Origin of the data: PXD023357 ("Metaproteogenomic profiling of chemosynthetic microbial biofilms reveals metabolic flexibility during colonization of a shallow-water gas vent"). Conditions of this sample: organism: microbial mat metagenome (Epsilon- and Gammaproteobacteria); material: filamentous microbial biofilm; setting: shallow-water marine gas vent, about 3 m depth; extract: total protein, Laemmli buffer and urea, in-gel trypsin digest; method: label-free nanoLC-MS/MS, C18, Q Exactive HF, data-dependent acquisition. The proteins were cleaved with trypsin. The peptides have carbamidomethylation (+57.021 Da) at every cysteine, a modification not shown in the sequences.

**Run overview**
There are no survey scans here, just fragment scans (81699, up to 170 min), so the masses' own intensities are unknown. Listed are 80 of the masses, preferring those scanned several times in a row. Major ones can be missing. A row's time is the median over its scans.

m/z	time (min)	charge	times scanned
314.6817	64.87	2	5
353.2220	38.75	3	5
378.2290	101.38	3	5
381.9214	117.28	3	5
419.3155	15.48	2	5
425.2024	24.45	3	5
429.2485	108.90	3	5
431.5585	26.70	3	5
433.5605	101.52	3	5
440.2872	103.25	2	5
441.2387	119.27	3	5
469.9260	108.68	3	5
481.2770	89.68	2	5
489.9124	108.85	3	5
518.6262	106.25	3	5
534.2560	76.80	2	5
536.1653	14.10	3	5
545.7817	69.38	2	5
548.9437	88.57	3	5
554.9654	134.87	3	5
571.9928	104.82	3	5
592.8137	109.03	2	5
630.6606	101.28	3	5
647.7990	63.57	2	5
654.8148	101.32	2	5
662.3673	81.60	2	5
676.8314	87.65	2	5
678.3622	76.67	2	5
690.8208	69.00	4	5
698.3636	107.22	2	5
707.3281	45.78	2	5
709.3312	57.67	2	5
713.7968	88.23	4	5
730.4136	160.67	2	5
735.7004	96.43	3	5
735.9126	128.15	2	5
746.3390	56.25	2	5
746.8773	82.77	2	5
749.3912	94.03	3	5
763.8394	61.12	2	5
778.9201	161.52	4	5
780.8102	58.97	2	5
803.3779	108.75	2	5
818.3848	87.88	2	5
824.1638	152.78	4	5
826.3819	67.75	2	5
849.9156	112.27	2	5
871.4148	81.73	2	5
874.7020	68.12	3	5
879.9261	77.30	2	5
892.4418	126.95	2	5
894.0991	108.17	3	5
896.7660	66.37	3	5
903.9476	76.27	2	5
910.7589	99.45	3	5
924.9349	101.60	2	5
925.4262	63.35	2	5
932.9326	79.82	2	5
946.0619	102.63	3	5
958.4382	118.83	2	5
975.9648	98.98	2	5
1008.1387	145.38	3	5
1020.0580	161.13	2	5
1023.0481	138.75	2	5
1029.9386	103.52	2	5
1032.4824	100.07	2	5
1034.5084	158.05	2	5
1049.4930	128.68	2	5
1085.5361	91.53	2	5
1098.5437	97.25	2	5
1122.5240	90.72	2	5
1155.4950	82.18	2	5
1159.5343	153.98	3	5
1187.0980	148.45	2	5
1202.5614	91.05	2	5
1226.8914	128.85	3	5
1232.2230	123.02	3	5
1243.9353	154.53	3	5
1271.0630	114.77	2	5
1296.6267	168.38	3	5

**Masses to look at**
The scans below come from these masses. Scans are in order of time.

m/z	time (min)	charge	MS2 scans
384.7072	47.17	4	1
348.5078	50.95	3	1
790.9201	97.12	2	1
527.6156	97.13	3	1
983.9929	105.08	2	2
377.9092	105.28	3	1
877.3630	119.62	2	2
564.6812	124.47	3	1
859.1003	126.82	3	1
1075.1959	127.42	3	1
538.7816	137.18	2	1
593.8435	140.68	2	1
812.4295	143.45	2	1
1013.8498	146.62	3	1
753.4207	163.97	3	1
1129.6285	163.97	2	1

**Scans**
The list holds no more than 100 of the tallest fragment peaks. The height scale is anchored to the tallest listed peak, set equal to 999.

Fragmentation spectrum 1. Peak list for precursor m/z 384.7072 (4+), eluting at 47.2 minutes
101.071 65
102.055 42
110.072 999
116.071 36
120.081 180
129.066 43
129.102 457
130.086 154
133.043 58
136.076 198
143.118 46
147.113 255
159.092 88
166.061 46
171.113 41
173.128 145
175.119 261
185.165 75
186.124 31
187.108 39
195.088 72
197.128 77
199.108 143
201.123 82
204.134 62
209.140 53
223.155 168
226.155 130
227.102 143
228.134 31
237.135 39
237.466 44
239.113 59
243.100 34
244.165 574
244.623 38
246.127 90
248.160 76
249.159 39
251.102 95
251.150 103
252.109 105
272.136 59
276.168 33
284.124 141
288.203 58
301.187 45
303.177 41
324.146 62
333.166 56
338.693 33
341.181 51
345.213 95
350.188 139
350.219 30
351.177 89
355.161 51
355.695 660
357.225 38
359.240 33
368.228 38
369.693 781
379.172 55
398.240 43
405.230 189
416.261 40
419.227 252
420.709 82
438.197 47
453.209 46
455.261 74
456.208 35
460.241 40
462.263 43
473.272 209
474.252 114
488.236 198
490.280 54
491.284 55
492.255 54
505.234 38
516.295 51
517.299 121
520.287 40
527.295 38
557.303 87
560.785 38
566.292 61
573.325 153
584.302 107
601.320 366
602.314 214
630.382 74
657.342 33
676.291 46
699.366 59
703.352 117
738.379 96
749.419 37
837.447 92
Matched peaks: 147.11 y1; 244.17 y2; 345.21 y3; 473.27 y5; 602.31 y6; 699.37 y7; 350.19 y7++; 252.11 b2; 351.18 b3; 488.24 b4; 244.62 b4++; 601.32 b5; 738.38 b6; 369.69 b6++; 837.45 b7; 419.23 b7++; 560.79 b10++; 129.10 y1-H2O; 130.09 y1-NH3; 226.16 y2-H2O; 398.24 y4-H2O; 455.26 y5-H2O; 228.13 y5-H2O++; 341.18 y7-H2O++; 333.17 b3-H2O; 460.24 a4; 573.33 a5; 101.07 internal-GA-CO; 129.07 internal-GA; 171.11 internal-TP-CO; 197.13 internal-VP; 199.11 internal-TP; 209.14 internal-VH-CO; 223.16 internal-HI-CO; 227.10 internal-PE; 237.14 internal-VH; 251.15 internal-HI; 284.12 internal-PEG; 350.22 internal-VHI; 355.16 internal-PEGA; 456.21 internal-PEGAT; 102.06 imm E; 110.07 imm H
Assignment: HNVHIHVPEGATPK
Conf.: almost certain

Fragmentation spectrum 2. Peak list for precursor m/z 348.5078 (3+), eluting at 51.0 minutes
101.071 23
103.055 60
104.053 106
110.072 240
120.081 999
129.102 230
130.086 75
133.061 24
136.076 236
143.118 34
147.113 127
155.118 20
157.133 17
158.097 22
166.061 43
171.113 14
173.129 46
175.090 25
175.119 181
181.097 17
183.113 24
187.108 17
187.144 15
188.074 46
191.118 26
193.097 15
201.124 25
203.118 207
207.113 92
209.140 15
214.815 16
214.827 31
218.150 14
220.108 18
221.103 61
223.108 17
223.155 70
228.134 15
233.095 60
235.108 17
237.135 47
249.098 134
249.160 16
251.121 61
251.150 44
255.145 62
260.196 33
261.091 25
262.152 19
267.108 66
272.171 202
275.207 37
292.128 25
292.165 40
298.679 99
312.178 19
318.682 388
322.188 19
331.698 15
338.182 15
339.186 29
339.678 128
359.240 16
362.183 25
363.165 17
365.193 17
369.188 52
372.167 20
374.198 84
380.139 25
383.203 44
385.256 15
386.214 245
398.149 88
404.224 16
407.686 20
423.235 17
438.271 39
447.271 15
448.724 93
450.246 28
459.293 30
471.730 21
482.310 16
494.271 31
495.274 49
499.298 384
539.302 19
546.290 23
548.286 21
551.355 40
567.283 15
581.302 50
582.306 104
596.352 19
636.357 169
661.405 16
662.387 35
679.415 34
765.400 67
Matched peaks: 175.12 y1; 272.17 y2; 386.21 y3; 499.30 y4; 636.36 y5; 318.68 y5++; 765.40 y6; 383.20 y6++; 448.72 y7++; 255.15 y2-NH3; 369.19 y3-NH3; 374.20 y6-H2O++; 251.12 a2; 223.16 internal-HL-CO; 228.13 internal-LN; 233.10 internal-ME-CO; 249.10 internal-EH-H2O; 251.15 internal-HL; 261.09 internal-ME; 267.11 internal-EH; 365.19 internal-HLN; 380.14 internal-MEH-H2O; 398.15 internal-MEH; 104.05 imm M; 110.07 imm H; 120.08 imm F
Assignment: FMEHLNPR
Conf.: almost certain

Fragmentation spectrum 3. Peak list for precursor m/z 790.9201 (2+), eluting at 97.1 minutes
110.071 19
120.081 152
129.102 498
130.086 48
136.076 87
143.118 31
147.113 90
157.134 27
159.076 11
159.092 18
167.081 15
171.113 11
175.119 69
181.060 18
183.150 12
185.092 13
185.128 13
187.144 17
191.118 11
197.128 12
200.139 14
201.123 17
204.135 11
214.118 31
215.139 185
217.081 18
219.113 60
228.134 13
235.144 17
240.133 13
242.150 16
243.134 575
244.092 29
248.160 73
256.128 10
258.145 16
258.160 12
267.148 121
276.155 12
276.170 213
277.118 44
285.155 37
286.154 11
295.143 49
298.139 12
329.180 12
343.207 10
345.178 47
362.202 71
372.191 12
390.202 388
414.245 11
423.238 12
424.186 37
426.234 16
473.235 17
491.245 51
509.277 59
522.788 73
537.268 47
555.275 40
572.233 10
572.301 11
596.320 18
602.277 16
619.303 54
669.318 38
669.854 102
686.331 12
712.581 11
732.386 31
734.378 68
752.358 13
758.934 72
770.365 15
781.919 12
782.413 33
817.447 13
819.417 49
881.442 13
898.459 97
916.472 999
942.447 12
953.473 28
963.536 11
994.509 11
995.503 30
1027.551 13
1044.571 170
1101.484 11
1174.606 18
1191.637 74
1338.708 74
Matched peaks: 147.11 y1; 248.16 y2; 362.20 y3; 491.25 y4; 619.30 y5; 732.39 y6; 819.42 y7; 916.47 y8; 1044.57 y9; 522.79 y9++; 1191.64 y10; 596.32 y10++; 1338.71 y11; 669.85 y11++; 734.38 y12++; 243.13 b2; 390.20 b3; 537.27 b4; 129.10 y1-H2O; 130.09 y1-NH3; 345.18 y3-NH3; 473.24 y4-H2O; 602.28 y5-NH3; 898.46 y8-H2O; 1174.61 y10-NH3; 372.19 b3-H2O; 215.14 a2; 509.28 a4; 781.92 parent-H2O++; 782.41 parent-NH3++; 167.08 internal-PS-H2O; 185.09 internal-PS; 201.12 internal-SI; 242.15 internal-IQ; 244.09 internal-EN; 267.15 internal-FF-CO; 276.17 internal-FK; 277.12 internal-EF; 295.14 internal-FF; 329.18 internal-SIQ; 423.24 internal-FFK; 424.19 internal-EFF; 426.23 internal-PSIQ; 555.28 internal-PSIQE; 669.32 internal-PSIQEN; 120.08 imm F
Assignment: IEFFKPSIQENTK
Conf.: almost certain

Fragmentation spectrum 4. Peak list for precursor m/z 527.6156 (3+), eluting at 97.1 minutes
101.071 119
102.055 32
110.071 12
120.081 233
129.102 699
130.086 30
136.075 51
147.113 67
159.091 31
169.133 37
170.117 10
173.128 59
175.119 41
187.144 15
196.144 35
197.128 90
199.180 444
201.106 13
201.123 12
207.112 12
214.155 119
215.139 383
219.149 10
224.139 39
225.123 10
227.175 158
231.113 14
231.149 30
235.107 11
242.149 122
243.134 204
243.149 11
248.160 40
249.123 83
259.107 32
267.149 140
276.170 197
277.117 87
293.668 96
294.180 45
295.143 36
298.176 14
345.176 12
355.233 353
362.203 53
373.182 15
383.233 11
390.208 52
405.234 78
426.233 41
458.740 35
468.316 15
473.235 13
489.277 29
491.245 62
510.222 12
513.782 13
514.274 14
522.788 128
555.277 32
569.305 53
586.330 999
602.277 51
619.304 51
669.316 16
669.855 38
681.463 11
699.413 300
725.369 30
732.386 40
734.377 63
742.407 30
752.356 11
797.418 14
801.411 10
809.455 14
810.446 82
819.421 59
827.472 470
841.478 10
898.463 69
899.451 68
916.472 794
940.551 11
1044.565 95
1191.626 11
The same neutral mass as scan 3, at another charge and at about the same time. The peaks in common include scan 3's y6, y7, y8, y9, y9++, y10, y11++ and y12++.
Matched peaks: 147.11 y1; 248.16 y2; 362.20 y3; 491.25 y4; 619.30 y5; 732.39 y6; 819.42 y7; 916.47 y8; 458.74 y8++; 1044.57 y9; 522.79 y9++; 1191.63 y10; 669.86 y11++; 734.38 y12++; 243.13 b2; 129.10 y1-H2O; 130.09 y1-NH3; 345.18 y3-NH3; 473.24 y4-H2O; 602.28 y5-NH3; 801.41 y7-H2O; 898.46 y8-H2O; 899.45 y8-NH3; 513.78 y9-H2O++; 514.27 y9-NH3++; 725.37 y12-H2O++; 225.12 b2-H2O; 215.14 a2; 298.18 internal-PSI; 426.23 internal-PSIQ; 555.28 internal-PSIQE; 669.32 internal-PSIQEN; 101.07 imm Q; 102.06 imm E; 120.08 imm F
Assignment: IEFFKPSIQENTK
Conf.: almost certain

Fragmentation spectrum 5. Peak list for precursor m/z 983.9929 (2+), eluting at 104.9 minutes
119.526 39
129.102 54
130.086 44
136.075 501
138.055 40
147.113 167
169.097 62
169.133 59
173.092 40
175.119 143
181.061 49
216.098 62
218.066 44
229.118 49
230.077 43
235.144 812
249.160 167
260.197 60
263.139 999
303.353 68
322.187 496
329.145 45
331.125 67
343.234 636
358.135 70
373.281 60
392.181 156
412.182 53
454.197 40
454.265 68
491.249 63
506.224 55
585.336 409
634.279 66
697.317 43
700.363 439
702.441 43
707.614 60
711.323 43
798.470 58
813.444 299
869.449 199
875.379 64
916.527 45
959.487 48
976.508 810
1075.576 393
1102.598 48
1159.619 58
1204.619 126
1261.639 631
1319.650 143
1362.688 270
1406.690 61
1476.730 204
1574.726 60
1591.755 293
Matched peaks: 147.11 y1; 343.23 y3; 585.34 y5; 700.36 y6; 813.44 y7; 976.51 y8; 1075.58 y9; 1204.62 y10; 1261.64 y11; 1362.69 y12; 1476.73 y13; 1591.76 y14; 263.14 b2; 491.25 b4; 129.10 y1-H2O; 130.09 y1-NH3; 454.27 y4-NH3; 959.49 y8-NH3; 1574.73 y14-NH3; 875.38 b8-NH3; 235.14 a2; 216.10 internal-NT; 229.12 internal-ID; 230.08 internal-DN; 331.13 internal-DNT; 358.14 internal-DNQ; 392.18 internal-YID; 506.22 internal-YIDN; 136.08 imm Y
Assignment: VYIDNTGEVYIDNQPVK
Conf.: almost certain

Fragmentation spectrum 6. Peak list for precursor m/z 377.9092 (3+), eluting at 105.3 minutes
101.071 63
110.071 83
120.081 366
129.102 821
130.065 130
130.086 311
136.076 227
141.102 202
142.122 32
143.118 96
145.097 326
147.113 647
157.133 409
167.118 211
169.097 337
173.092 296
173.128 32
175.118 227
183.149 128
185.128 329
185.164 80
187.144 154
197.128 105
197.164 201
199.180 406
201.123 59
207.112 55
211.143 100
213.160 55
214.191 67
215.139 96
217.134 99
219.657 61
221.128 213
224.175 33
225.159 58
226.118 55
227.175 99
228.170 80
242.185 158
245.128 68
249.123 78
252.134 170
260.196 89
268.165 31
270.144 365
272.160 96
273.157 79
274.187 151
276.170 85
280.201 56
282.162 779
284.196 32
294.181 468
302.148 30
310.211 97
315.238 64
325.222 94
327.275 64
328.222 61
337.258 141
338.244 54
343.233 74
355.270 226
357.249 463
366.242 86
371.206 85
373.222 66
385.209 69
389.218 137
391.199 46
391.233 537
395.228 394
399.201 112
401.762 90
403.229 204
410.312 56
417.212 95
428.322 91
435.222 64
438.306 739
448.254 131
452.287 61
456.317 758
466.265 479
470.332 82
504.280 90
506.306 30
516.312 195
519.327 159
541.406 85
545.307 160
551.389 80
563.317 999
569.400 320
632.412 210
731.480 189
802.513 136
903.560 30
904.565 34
Matched peaks: 147.11 y1; 294.18 y2; 395.23 y3; 466.27 y4; 563.32 y5; 282.16 y5++; 242.19 b2; 355.27 b3; 456.32 b4; 569.40 b5; 129.10 y1-H2O; 130.09 y1-NH3; 276.17 y2-H2O; 448.25 y4-H2O; 545.31 y5-H2O; 273.16 y5-H2O++; 224.18 b2-H2O; 225.16 b2-NH3; 337.26 b3-H2O; 338.24 b3-NH3; 438.31 b4-H2O; 219.66 b4-H2O++; 551.39 b5-H2O; 214.19 a2; 327.28 a3; 428.32 a4; 541.41 a5; 141.10 internal-PA-CO; 145.10 internal-AT-CO; 169.10 internal-PA; 173.09 internal-AT; 183.15 internal-IP-CO; 187.14 internal-IT-CO; 197.13 internal-IT-H2O; 199.18 internal-LI-CO; 211.14 internal-IP; 215.14 internal-IT; 221.13 internal-TF-CO; 227.18 internal-LI; 249.12 internal-TF; 252.13 internal-PAT-H2O; 270.14 internal-PAT; 310.21 internal-LIT-H2O; 328.22 internal-LIT; 417.21 internal-PATF; 120.08 imm F
Assignment: KLITIPATFK
Conf.: about even
Other contenders: KLLTIPATFK [about even]

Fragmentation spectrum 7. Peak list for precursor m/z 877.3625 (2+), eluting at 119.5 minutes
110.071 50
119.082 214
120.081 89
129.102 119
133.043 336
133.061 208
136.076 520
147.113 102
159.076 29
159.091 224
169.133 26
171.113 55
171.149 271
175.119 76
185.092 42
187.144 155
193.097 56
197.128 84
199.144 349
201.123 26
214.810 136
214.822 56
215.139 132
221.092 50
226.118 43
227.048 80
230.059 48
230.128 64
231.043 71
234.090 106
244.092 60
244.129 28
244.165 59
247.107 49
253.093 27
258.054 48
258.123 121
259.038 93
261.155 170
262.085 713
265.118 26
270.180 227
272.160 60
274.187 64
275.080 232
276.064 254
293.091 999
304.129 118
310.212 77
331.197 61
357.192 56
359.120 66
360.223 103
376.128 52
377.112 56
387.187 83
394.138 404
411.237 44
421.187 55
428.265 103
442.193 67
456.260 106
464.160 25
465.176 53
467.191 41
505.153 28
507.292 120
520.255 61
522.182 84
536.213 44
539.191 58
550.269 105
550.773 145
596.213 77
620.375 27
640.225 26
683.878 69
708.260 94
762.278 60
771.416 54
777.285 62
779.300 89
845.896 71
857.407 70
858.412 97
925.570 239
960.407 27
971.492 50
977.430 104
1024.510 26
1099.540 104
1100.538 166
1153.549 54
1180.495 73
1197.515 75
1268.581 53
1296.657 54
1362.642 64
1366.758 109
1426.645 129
Matched peaks: 133.06 y1; 293.09 y2; 394.14 y3; 777.29 y6; 199.14 b2; 270.18 b3; 456.26 b4; 977.43 b8; 1197.52 b10; 275.08 y2-H2O; 276.06 y2-NH3; 376.13 y3-H2O; 377.11 y3-NH3; 539.19 y4-H2O; 596.21 y5-H2O; 960.41 b8-NH3; 1180.50 b10-NH3; 171.15 a2; 428.27 a4; 357.19 internal-VAW; 359.12 internal-DNE; 421.19 internal-AWY; 465.18 internal-WYD; 520.26 internal-VAWY; 522.18 internal-YDNE; 536.21 internal-AWYD; 133.04 imm C(cam); 136.08 imm Y; 159.09 imm W
Assignment: VVAWYDNEYGYTCN
Conf.: almost certain

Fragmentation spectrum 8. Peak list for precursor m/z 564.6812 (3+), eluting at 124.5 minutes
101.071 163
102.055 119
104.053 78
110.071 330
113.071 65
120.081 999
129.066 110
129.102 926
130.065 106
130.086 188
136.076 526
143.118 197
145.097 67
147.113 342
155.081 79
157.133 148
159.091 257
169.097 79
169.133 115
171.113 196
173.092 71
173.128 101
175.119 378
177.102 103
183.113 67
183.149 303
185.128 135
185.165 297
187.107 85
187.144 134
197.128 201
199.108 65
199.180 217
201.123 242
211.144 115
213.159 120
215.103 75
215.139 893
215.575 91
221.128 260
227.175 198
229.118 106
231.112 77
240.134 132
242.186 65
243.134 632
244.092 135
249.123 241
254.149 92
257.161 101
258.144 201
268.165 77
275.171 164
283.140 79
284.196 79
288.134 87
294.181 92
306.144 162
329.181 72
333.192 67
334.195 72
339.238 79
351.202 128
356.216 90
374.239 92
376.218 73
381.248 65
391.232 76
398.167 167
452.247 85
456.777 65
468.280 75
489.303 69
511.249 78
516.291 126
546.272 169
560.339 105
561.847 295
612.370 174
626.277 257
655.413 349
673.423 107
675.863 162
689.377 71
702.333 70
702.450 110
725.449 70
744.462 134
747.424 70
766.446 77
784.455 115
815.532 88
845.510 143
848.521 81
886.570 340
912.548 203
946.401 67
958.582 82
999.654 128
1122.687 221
Matched peaks: 147.11 y1; 275.17 y2; 655.41 y6; 784.46 y7; 912.55 y8; 456.78 y8++; 1122.69 y10; 561.85 y10++; 612.37 y11++; 725.45 y13++; 243.13 b2; 356.22 b3; 129.10 y1-H2O; 130.09 y1-NH3; 257.16 y2-H2O; 258.14 y2-NH3; 329.18 y3-NH3; 766.45 y7-H2O; 215.14 a2; 284.20 internal-VLA; 339.24 internal-PIK; 381.25 internal-PVLA; 468.28 internal-PIKE; 101.07 imm Q; 102.06 imm E
Assignment: IEILTPIKEPVLAQK
Conf.: almost certain

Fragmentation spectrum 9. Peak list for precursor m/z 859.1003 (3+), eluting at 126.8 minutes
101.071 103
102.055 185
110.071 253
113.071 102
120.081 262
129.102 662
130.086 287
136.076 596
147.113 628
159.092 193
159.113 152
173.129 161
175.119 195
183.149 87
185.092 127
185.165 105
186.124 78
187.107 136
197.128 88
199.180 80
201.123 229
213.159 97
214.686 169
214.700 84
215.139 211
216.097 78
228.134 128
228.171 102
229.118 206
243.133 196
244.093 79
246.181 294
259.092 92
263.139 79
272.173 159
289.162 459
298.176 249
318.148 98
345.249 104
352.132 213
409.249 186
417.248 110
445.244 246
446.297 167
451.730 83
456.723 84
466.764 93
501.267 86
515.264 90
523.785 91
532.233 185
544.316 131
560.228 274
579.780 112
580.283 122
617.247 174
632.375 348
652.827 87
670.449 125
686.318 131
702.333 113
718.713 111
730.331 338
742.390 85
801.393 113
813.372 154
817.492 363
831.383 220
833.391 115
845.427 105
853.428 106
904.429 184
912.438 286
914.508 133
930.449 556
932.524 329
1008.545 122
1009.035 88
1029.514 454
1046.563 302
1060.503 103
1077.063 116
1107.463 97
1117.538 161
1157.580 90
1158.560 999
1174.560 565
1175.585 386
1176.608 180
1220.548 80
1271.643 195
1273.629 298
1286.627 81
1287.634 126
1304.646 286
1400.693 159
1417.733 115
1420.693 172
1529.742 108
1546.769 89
Matched peaks: no assignments
Assignment: no reliable match

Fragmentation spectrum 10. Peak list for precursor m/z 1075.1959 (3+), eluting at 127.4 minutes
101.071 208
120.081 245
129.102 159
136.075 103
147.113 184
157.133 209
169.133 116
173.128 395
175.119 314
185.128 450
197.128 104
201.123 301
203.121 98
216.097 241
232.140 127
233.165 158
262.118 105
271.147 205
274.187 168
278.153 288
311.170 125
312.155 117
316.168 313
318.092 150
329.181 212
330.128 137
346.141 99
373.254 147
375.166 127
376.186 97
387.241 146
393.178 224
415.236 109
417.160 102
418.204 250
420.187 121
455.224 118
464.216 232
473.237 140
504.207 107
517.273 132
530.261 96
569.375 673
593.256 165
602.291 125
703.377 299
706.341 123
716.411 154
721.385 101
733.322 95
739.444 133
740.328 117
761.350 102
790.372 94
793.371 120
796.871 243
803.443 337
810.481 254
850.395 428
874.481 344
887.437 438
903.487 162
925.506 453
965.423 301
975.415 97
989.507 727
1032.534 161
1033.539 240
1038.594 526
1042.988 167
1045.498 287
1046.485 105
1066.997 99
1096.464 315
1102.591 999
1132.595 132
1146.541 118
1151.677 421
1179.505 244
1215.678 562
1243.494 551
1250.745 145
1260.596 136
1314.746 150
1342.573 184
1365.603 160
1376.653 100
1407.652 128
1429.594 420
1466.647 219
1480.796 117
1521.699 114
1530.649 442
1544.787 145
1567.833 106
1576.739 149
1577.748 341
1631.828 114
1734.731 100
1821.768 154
Matched peaks: 175.12 y1; 274.19 y2; 373.25 y3; 569.38 y5; 716.41 y6; 803.44 y7; 874.48 y8; 989.51 y9; 1102.59 y10; 1215.68 y11; 1314.75 y12; 185.13 b2; 316.17 b3; 415.24 b4; 530.26 b5; 1046.49 b10; 739.44 y7-CH4SO; 810.48 y8-CH4SO; 925.51 y9-CH4SO; 1038.59 y10-CH4SO; 1151.68 y11-CH4SO; 1250.75 y12-CH4SO; 464.22 b9-H2O++; 157.13 a2; 387.24 a4; 330.13 internal-VDS(+27.99); 346.14 internal-MVD; 420.19 internal-FNAS; 120.08 imm F
Assignment: LAMVDS(+27.99)DKGTTNFNASNDVIIDASM(+15.99)PVVVR
Conf.: less likely
Other contenders: LAMVDSDKGT(+27.99)TNFNASNDVIIDASM(+15.99)PVVVR [less likely]; LAMVDSDK(+27.99)GTTNFNASNDVIIDASM(+15.99)PVVVR [less likely]

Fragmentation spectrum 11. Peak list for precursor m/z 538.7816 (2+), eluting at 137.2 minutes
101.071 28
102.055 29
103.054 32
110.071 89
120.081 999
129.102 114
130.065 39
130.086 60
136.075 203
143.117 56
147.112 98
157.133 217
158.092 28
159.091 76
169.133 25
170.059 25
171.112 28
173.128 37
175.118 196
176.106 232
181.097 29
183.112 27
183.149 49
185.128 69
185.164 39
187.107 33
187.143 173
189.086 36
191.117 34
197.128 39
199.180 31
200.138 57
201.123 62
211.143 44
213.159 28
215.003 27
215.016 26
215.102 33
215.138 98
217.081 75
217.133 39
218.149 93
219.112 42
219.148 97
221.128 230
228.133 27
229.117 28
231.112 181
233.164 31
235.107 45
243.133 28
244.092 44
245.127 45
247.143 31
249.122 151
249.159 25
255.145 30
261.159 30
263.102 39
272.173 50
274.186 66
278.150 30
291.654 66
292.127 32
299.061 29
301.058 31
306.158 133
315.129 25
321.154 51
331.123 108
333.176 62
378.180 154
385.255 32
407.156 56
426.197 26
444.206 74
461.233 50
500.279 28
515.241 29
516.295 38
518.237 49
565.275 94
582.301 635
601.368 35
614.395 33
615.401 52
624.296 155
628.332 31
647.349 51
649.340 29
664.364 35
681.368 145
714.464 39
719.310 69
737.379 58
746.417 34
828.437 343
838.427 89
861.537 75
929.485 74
Matched peaks: no assignments
Assignment: none found

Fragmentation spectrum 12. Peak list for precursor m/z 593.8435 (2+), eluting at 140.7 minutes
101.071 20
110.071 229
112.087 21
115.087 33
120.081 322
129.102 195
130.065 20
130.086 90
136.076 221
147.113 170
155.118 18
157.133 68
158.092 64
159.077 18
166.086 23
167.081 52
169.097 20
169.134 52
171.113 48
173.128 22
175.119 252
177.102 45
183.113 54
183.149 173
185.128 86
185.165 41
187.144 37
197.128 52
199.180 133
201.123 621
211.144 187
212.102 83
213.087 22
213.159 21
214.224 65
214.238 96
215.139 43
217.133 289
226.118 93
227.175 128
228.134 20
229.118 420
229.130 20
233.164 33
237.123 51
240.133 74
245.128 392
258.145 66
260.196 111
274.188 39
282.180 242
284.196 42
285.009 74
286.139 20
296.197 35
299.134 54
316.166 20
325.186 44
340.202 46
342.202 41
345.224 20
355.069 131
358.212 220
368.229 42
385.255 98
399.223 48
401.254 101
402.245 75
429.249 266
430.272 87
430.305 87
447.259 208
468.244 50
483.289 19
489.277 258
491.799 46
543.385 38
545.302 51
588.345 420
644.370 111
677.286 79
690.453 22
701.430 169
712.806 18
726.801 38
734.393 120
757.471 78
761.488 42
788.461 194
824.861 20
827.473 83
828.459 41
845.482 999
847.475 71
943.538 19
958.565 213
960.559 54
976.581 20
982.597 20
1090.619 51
Matched peaks: 175.12 y1; 345.22 y3; 402.25 y4; 489.28 y5; 588.35 y6; 701.43 y7; 788.46 y8; 845.48 y9; 958.57 y10; 229.12 b2; 342.20 b3; 399.22 b4; 158.09 y1-NH3; 827.47 y9-H2O; 828.46 y9-NH3; 468.24 b5-H2O; 201.12 a2; 228.13 internal-GGL; 240.13 internal-IGS-H2O; 258.15 internal-IGS; 284.20 internal-LIG; 112.09 imm R-NH3
Assignment: DLIGSIVSGGLR
Conf.: almost certain

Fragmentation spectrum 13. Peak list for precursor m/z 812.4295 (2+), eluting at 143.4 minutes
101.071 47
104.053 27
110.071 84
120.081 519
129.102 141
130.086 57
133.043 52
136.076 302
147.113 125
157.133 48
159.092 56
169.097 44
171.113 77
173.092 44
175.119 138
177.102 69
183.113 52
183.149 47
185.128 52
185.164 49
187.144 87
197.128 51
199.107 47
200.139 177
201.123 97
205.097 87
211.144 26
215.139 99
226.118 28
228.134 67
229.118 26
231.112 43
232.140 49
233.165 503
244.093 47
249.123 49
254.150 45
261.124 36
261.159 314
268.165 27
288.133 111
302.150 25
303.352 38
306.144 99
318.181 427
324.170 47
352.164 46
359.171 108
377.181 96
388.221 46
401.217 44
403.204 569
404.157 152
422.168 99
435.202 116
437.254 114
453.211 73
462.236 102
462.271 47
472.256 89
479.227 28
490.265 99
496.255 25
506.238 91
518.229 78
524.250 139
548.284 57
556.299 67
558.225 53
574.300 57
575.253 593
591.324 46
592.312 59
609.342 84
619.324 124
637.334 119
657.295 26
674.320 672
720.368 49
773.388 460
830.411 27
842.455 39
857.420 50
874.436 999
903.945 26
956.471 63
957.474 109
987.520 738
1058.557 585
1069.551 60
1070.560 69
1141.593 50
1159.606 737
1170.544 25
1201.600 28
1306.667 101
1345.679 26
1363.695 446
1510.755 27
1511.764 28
Matched peaks: 175.12 y1; 232.14 y2; 403.20 y4; 518.23 y5; 575.25 y6; 674.32 y7; 773.39 y8; 874.44 y9; 987.52 y10; 1058.56 y11; 1159.61 y12; 1306.67 y13; 1363.70 y14; 1510.76 y15; 261.16 b2; 318.18 b3; 637.33 b6; 558.23 y6-NH3; 657.30 y7-NH3; 1141.59 y12-H2O; 1345.68 y14-H2O; 548.28 b5-H2O; 619.32 b6-H2O; 233.17 a2; 609.34 a6; 157.13 internal-AL-CO; 173.09 internal-TA; 177.10 internal-FG-CO; 183.11 internal-TV-H2O; 185.13 internal-AL; 187.14 internal-LT-CO; 197.13 internal-LT-H2O; 201.12 internal-TV; 205.10 internal-FG; 215.14 internal-LT; 231.11 internal-FT-H2O; 249.12 internal-FT; 288.13 internal-GFT-H2O; 306.14 internal-GFT; 352.16 internal-FGF; 377.18 internal-GFTA; 453.21 internal-FGFT; 120.08 imm F; 1511.76 y15 M+1
Assignment: IFGFTALTVVGDGNGR
Conf.: almost certain

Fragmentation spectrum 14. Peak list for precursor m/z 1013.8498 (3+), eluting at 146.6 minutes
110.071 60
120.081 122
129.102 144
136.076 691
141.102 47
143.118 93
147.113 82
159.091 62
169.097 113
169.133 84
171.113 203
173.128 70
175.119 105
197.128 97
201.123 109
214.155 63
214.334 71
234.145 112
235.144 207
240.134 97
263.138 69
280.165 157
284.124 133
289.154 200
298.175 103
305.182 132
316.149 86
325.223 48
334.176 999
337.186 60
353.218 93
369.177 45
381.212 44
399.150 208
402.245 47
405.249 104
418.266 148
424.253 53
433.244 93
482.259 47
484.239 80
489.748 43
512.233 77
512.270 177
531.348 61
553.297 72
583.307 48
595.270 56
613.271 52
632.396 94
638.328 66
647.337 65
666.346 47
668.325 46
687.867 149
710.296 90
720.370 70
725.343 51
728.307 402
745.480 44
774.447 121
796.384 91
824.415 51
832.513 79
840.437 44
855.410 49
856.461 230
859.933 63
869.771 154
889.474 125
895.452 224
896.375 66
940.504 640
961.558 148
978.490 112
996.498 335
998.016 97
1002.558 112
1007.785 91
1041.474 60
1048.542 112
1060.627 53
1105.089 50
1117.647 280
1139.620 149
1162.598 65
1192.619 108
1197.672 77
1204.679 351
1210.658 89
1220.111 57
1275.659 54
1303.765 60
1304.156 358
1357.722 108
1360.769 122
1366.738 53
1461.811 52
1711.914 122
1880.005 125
Matched peaks: 175.12 y1; 402.25 y3; 774.45 y7; 889.47 y8; 1002.56 y9; 1139.62 y10; 1210.66 y11; 1357.72 y12; 1711.91 y16; 856.46 y16++; 1880.01 y18; 940.50 y18++; 998.02 y19++; 1048.54 y20++; 1105.09 y21++; 1162.60 y22++; 1220.11 y23++; 1304.16 y25++; 171.11 b2; 334.18 b3; 433.24 b4; 143.12 a2; 405.25 a4; 240.13 internal-APA; 284.12 internal-PAD; 337.19 internal-PAPA; 399.15 internal-PADD; 512.23 internal-PADDL; 110.07 imm H; 120.08 imm F; 136.08 imm Y
Assignment: AVYVPADDLTDPAPASVFAHLDATTVLNR
Conf.: almost certain

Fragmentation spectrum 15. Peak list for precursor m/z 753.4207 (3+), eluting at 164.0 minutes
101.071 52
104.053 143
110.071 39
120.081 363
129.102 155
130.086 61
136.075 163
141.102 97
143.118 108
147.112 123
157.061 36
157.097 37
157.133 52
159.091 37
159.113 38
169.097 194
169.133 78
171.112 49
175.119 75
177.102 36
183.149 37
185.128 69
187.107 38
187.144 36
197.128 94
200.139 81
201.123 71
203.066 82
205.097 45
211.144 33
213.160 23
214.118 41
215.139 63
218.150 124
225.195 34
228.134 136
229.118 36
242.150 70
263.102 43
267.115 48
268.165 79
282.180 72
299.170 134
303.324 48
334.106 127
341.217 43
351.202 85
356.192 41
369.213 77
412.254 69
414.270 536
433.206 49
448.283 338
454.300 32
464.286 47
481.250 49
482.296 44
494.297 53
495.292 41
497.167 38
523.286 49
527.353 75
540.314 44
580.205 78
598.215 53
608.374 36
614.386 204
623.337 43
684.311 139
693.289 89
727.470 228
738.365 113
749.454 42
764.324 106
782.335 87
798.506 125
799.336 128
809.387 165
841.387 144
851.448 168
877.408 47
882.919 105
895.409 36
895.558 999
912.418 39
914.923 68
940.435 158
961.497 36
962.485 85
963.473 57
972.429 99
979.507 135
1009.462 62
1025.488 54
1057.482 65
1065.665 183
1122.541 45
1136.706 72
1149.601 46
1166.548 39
Matched peaks: 147.11 y1; 218.15 y2; 159.11 y3++; 414.27 y4; 527.35 y5; 614.39 y6; 727.47 y7; 798.51 y8; 895.56 y9; 448.28 y9++; 1065.67 y11; 1136.71 y12; 203.07 b2; 334.11 b3; 497.17 b4; 598.22 b5; 782.34 b7; 1009.46 b9; 1122.54 b10; 129.10 y1-H2O; 130.09 y1-NH3; 200.14 y2-H2O; 201.12 y2-NH3; 580.21 b5-H2O; 693.29 b6-H2O; 764.32 b7-H2O; 877.41 b8-H2O; 141.10 internal-PA-CO; 143.12 internal-GL-CO; 157.13 internal-IA-CO; 169.10 internal-PA; 169.13 internal-PV-CO; 171.11 internal-GL; 183.15 internal-LP-CO; 185.13 internal-IA; 187.14 internal-TI-CO; 197.13 internal-PV; 211.14 internal-LP; 215.14 internal-TI; 228.13 internal-IN; 242.15 internal-LAG; 268.17 internal-GLP; 282.18 internal-LPA; 299.17 internal-AIN; 341.22 internal-INL; 356.19 internal-NLAG; 369.21 internal-PALS; 412.25 internal-IAIN; 482.30 internal-PALSL; 104.05 imm M; 136.08 imm Y
Assignment: SDMYTIAINLAGLPALSLPVAK
Conf.: almost certain

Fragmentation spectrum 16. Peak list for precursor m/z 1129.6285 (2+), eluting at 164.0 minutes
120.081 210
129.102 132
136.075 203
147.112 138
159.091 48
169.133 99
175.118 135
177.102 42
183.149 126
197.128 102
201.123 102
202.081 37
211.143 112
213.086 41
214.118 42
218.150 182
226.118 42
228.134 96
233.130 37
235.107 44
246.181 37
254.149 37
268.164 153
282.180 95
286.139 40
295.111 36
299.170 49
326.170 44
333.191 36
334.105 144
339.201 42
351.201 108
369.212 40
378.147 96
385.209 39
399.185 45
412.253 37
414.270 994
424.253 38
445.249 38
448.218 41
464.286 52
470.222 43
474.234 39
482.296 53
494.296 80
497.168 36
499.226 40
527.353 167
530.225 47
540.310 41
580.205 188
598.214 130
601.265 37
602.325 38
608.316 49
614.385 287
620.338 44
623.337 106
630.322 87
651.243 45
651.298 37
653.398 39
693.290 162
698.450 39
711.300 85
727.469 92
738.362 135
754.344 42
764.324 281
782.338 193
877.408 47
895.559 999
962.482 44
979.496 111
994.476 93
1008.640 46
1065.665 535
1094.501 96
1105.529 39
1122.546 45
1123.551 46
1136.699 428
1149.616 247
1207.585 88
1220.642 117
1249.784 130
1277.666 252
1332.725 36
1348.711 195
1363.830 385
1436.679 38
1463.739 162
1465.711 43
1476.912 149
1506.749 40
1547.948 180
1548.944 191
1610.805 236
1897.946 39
The same neutral mass as scan 15, at another charge and at about the same time. Shared peaks include that scan's y2, y4, y5, y6, y7, y9, y11 and y12.
Matched peaks: 147.11 y1; 218.15 y2; 414.27 y4; 527.35 y5; 614.39 y6; 727.47 y7; 895.56 y9; 1008.64 y10; 1065.67 y11; 1136.70 y12; 1249.78 y13; 1363.83 y14; 1476.91 y15; 1547.95 y16; 334.11 b3; 497.17 b4; 598.21 b5; 711.30 b6; 782.34 b7; 1122.55 b10; 129.10 y1-H2O; 201.12 y2-NH3; 580.21 b5-H2O; 693.29 b6-H2O; 764.32 b7-H2O; 877.41 b8-H2O; 1105.53 b10-NH3; 754.34 a7; 169.13 internal-PV-CO; 183.15 internal-LP-CO; 197.13 internal-PV; 211.14 internal-LP; 228.13 internal-IN; 268.16 internal-GLP; 282.18 internal-LPA; 295.11 internal-MY; 299.17 internal-AIN; 339.20 internal-AGLP; 369.21 internal-PALS; 412.25 internal-IAIN; 482.30 internal-PALSL; 136.08 imm Y; 1123.55 b10 M+1; 1548.94 y16 M+1
Assignment: SDMYTIAINLAGLPALSLPVAK
Conf.: almost certain

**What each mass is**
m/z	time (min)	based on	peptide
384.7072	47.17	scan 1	HNVHIHVPEGATPK
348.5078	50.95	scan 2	FMEHLNPR
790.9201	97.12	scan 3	IEFFKPSIQENTK
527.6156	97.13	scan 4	IEFFKPSIQENTK
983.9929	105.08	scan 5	VYIDNTGEVYIDNQPVK
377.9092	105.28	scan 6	KLITIPATFK (I or L uncertain)
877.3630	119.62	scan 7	VVAWYDNEYGYTCN
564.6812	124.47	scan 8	IEILTPIKEPVLAQK
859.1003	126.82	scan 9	unknown
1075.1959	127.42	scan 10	LAMVDS(+27.99)DKGTTNFNASNDVIIDASM(+15.99)PVVVR (site uncertain)
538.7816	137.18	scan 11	unknown
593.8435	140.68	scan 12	DLIGSIVSGGLR
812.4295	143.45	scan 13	IFGFTALTVVGDGNGR
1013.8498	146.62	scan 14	AVYVPADDLTDPAPASVFAHLDATTVLNR
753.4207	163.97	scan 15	SDMYTIAINLAGLPALSLPVAK
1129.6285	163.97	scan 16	SDMYTIAINLAGLPALSLPVAK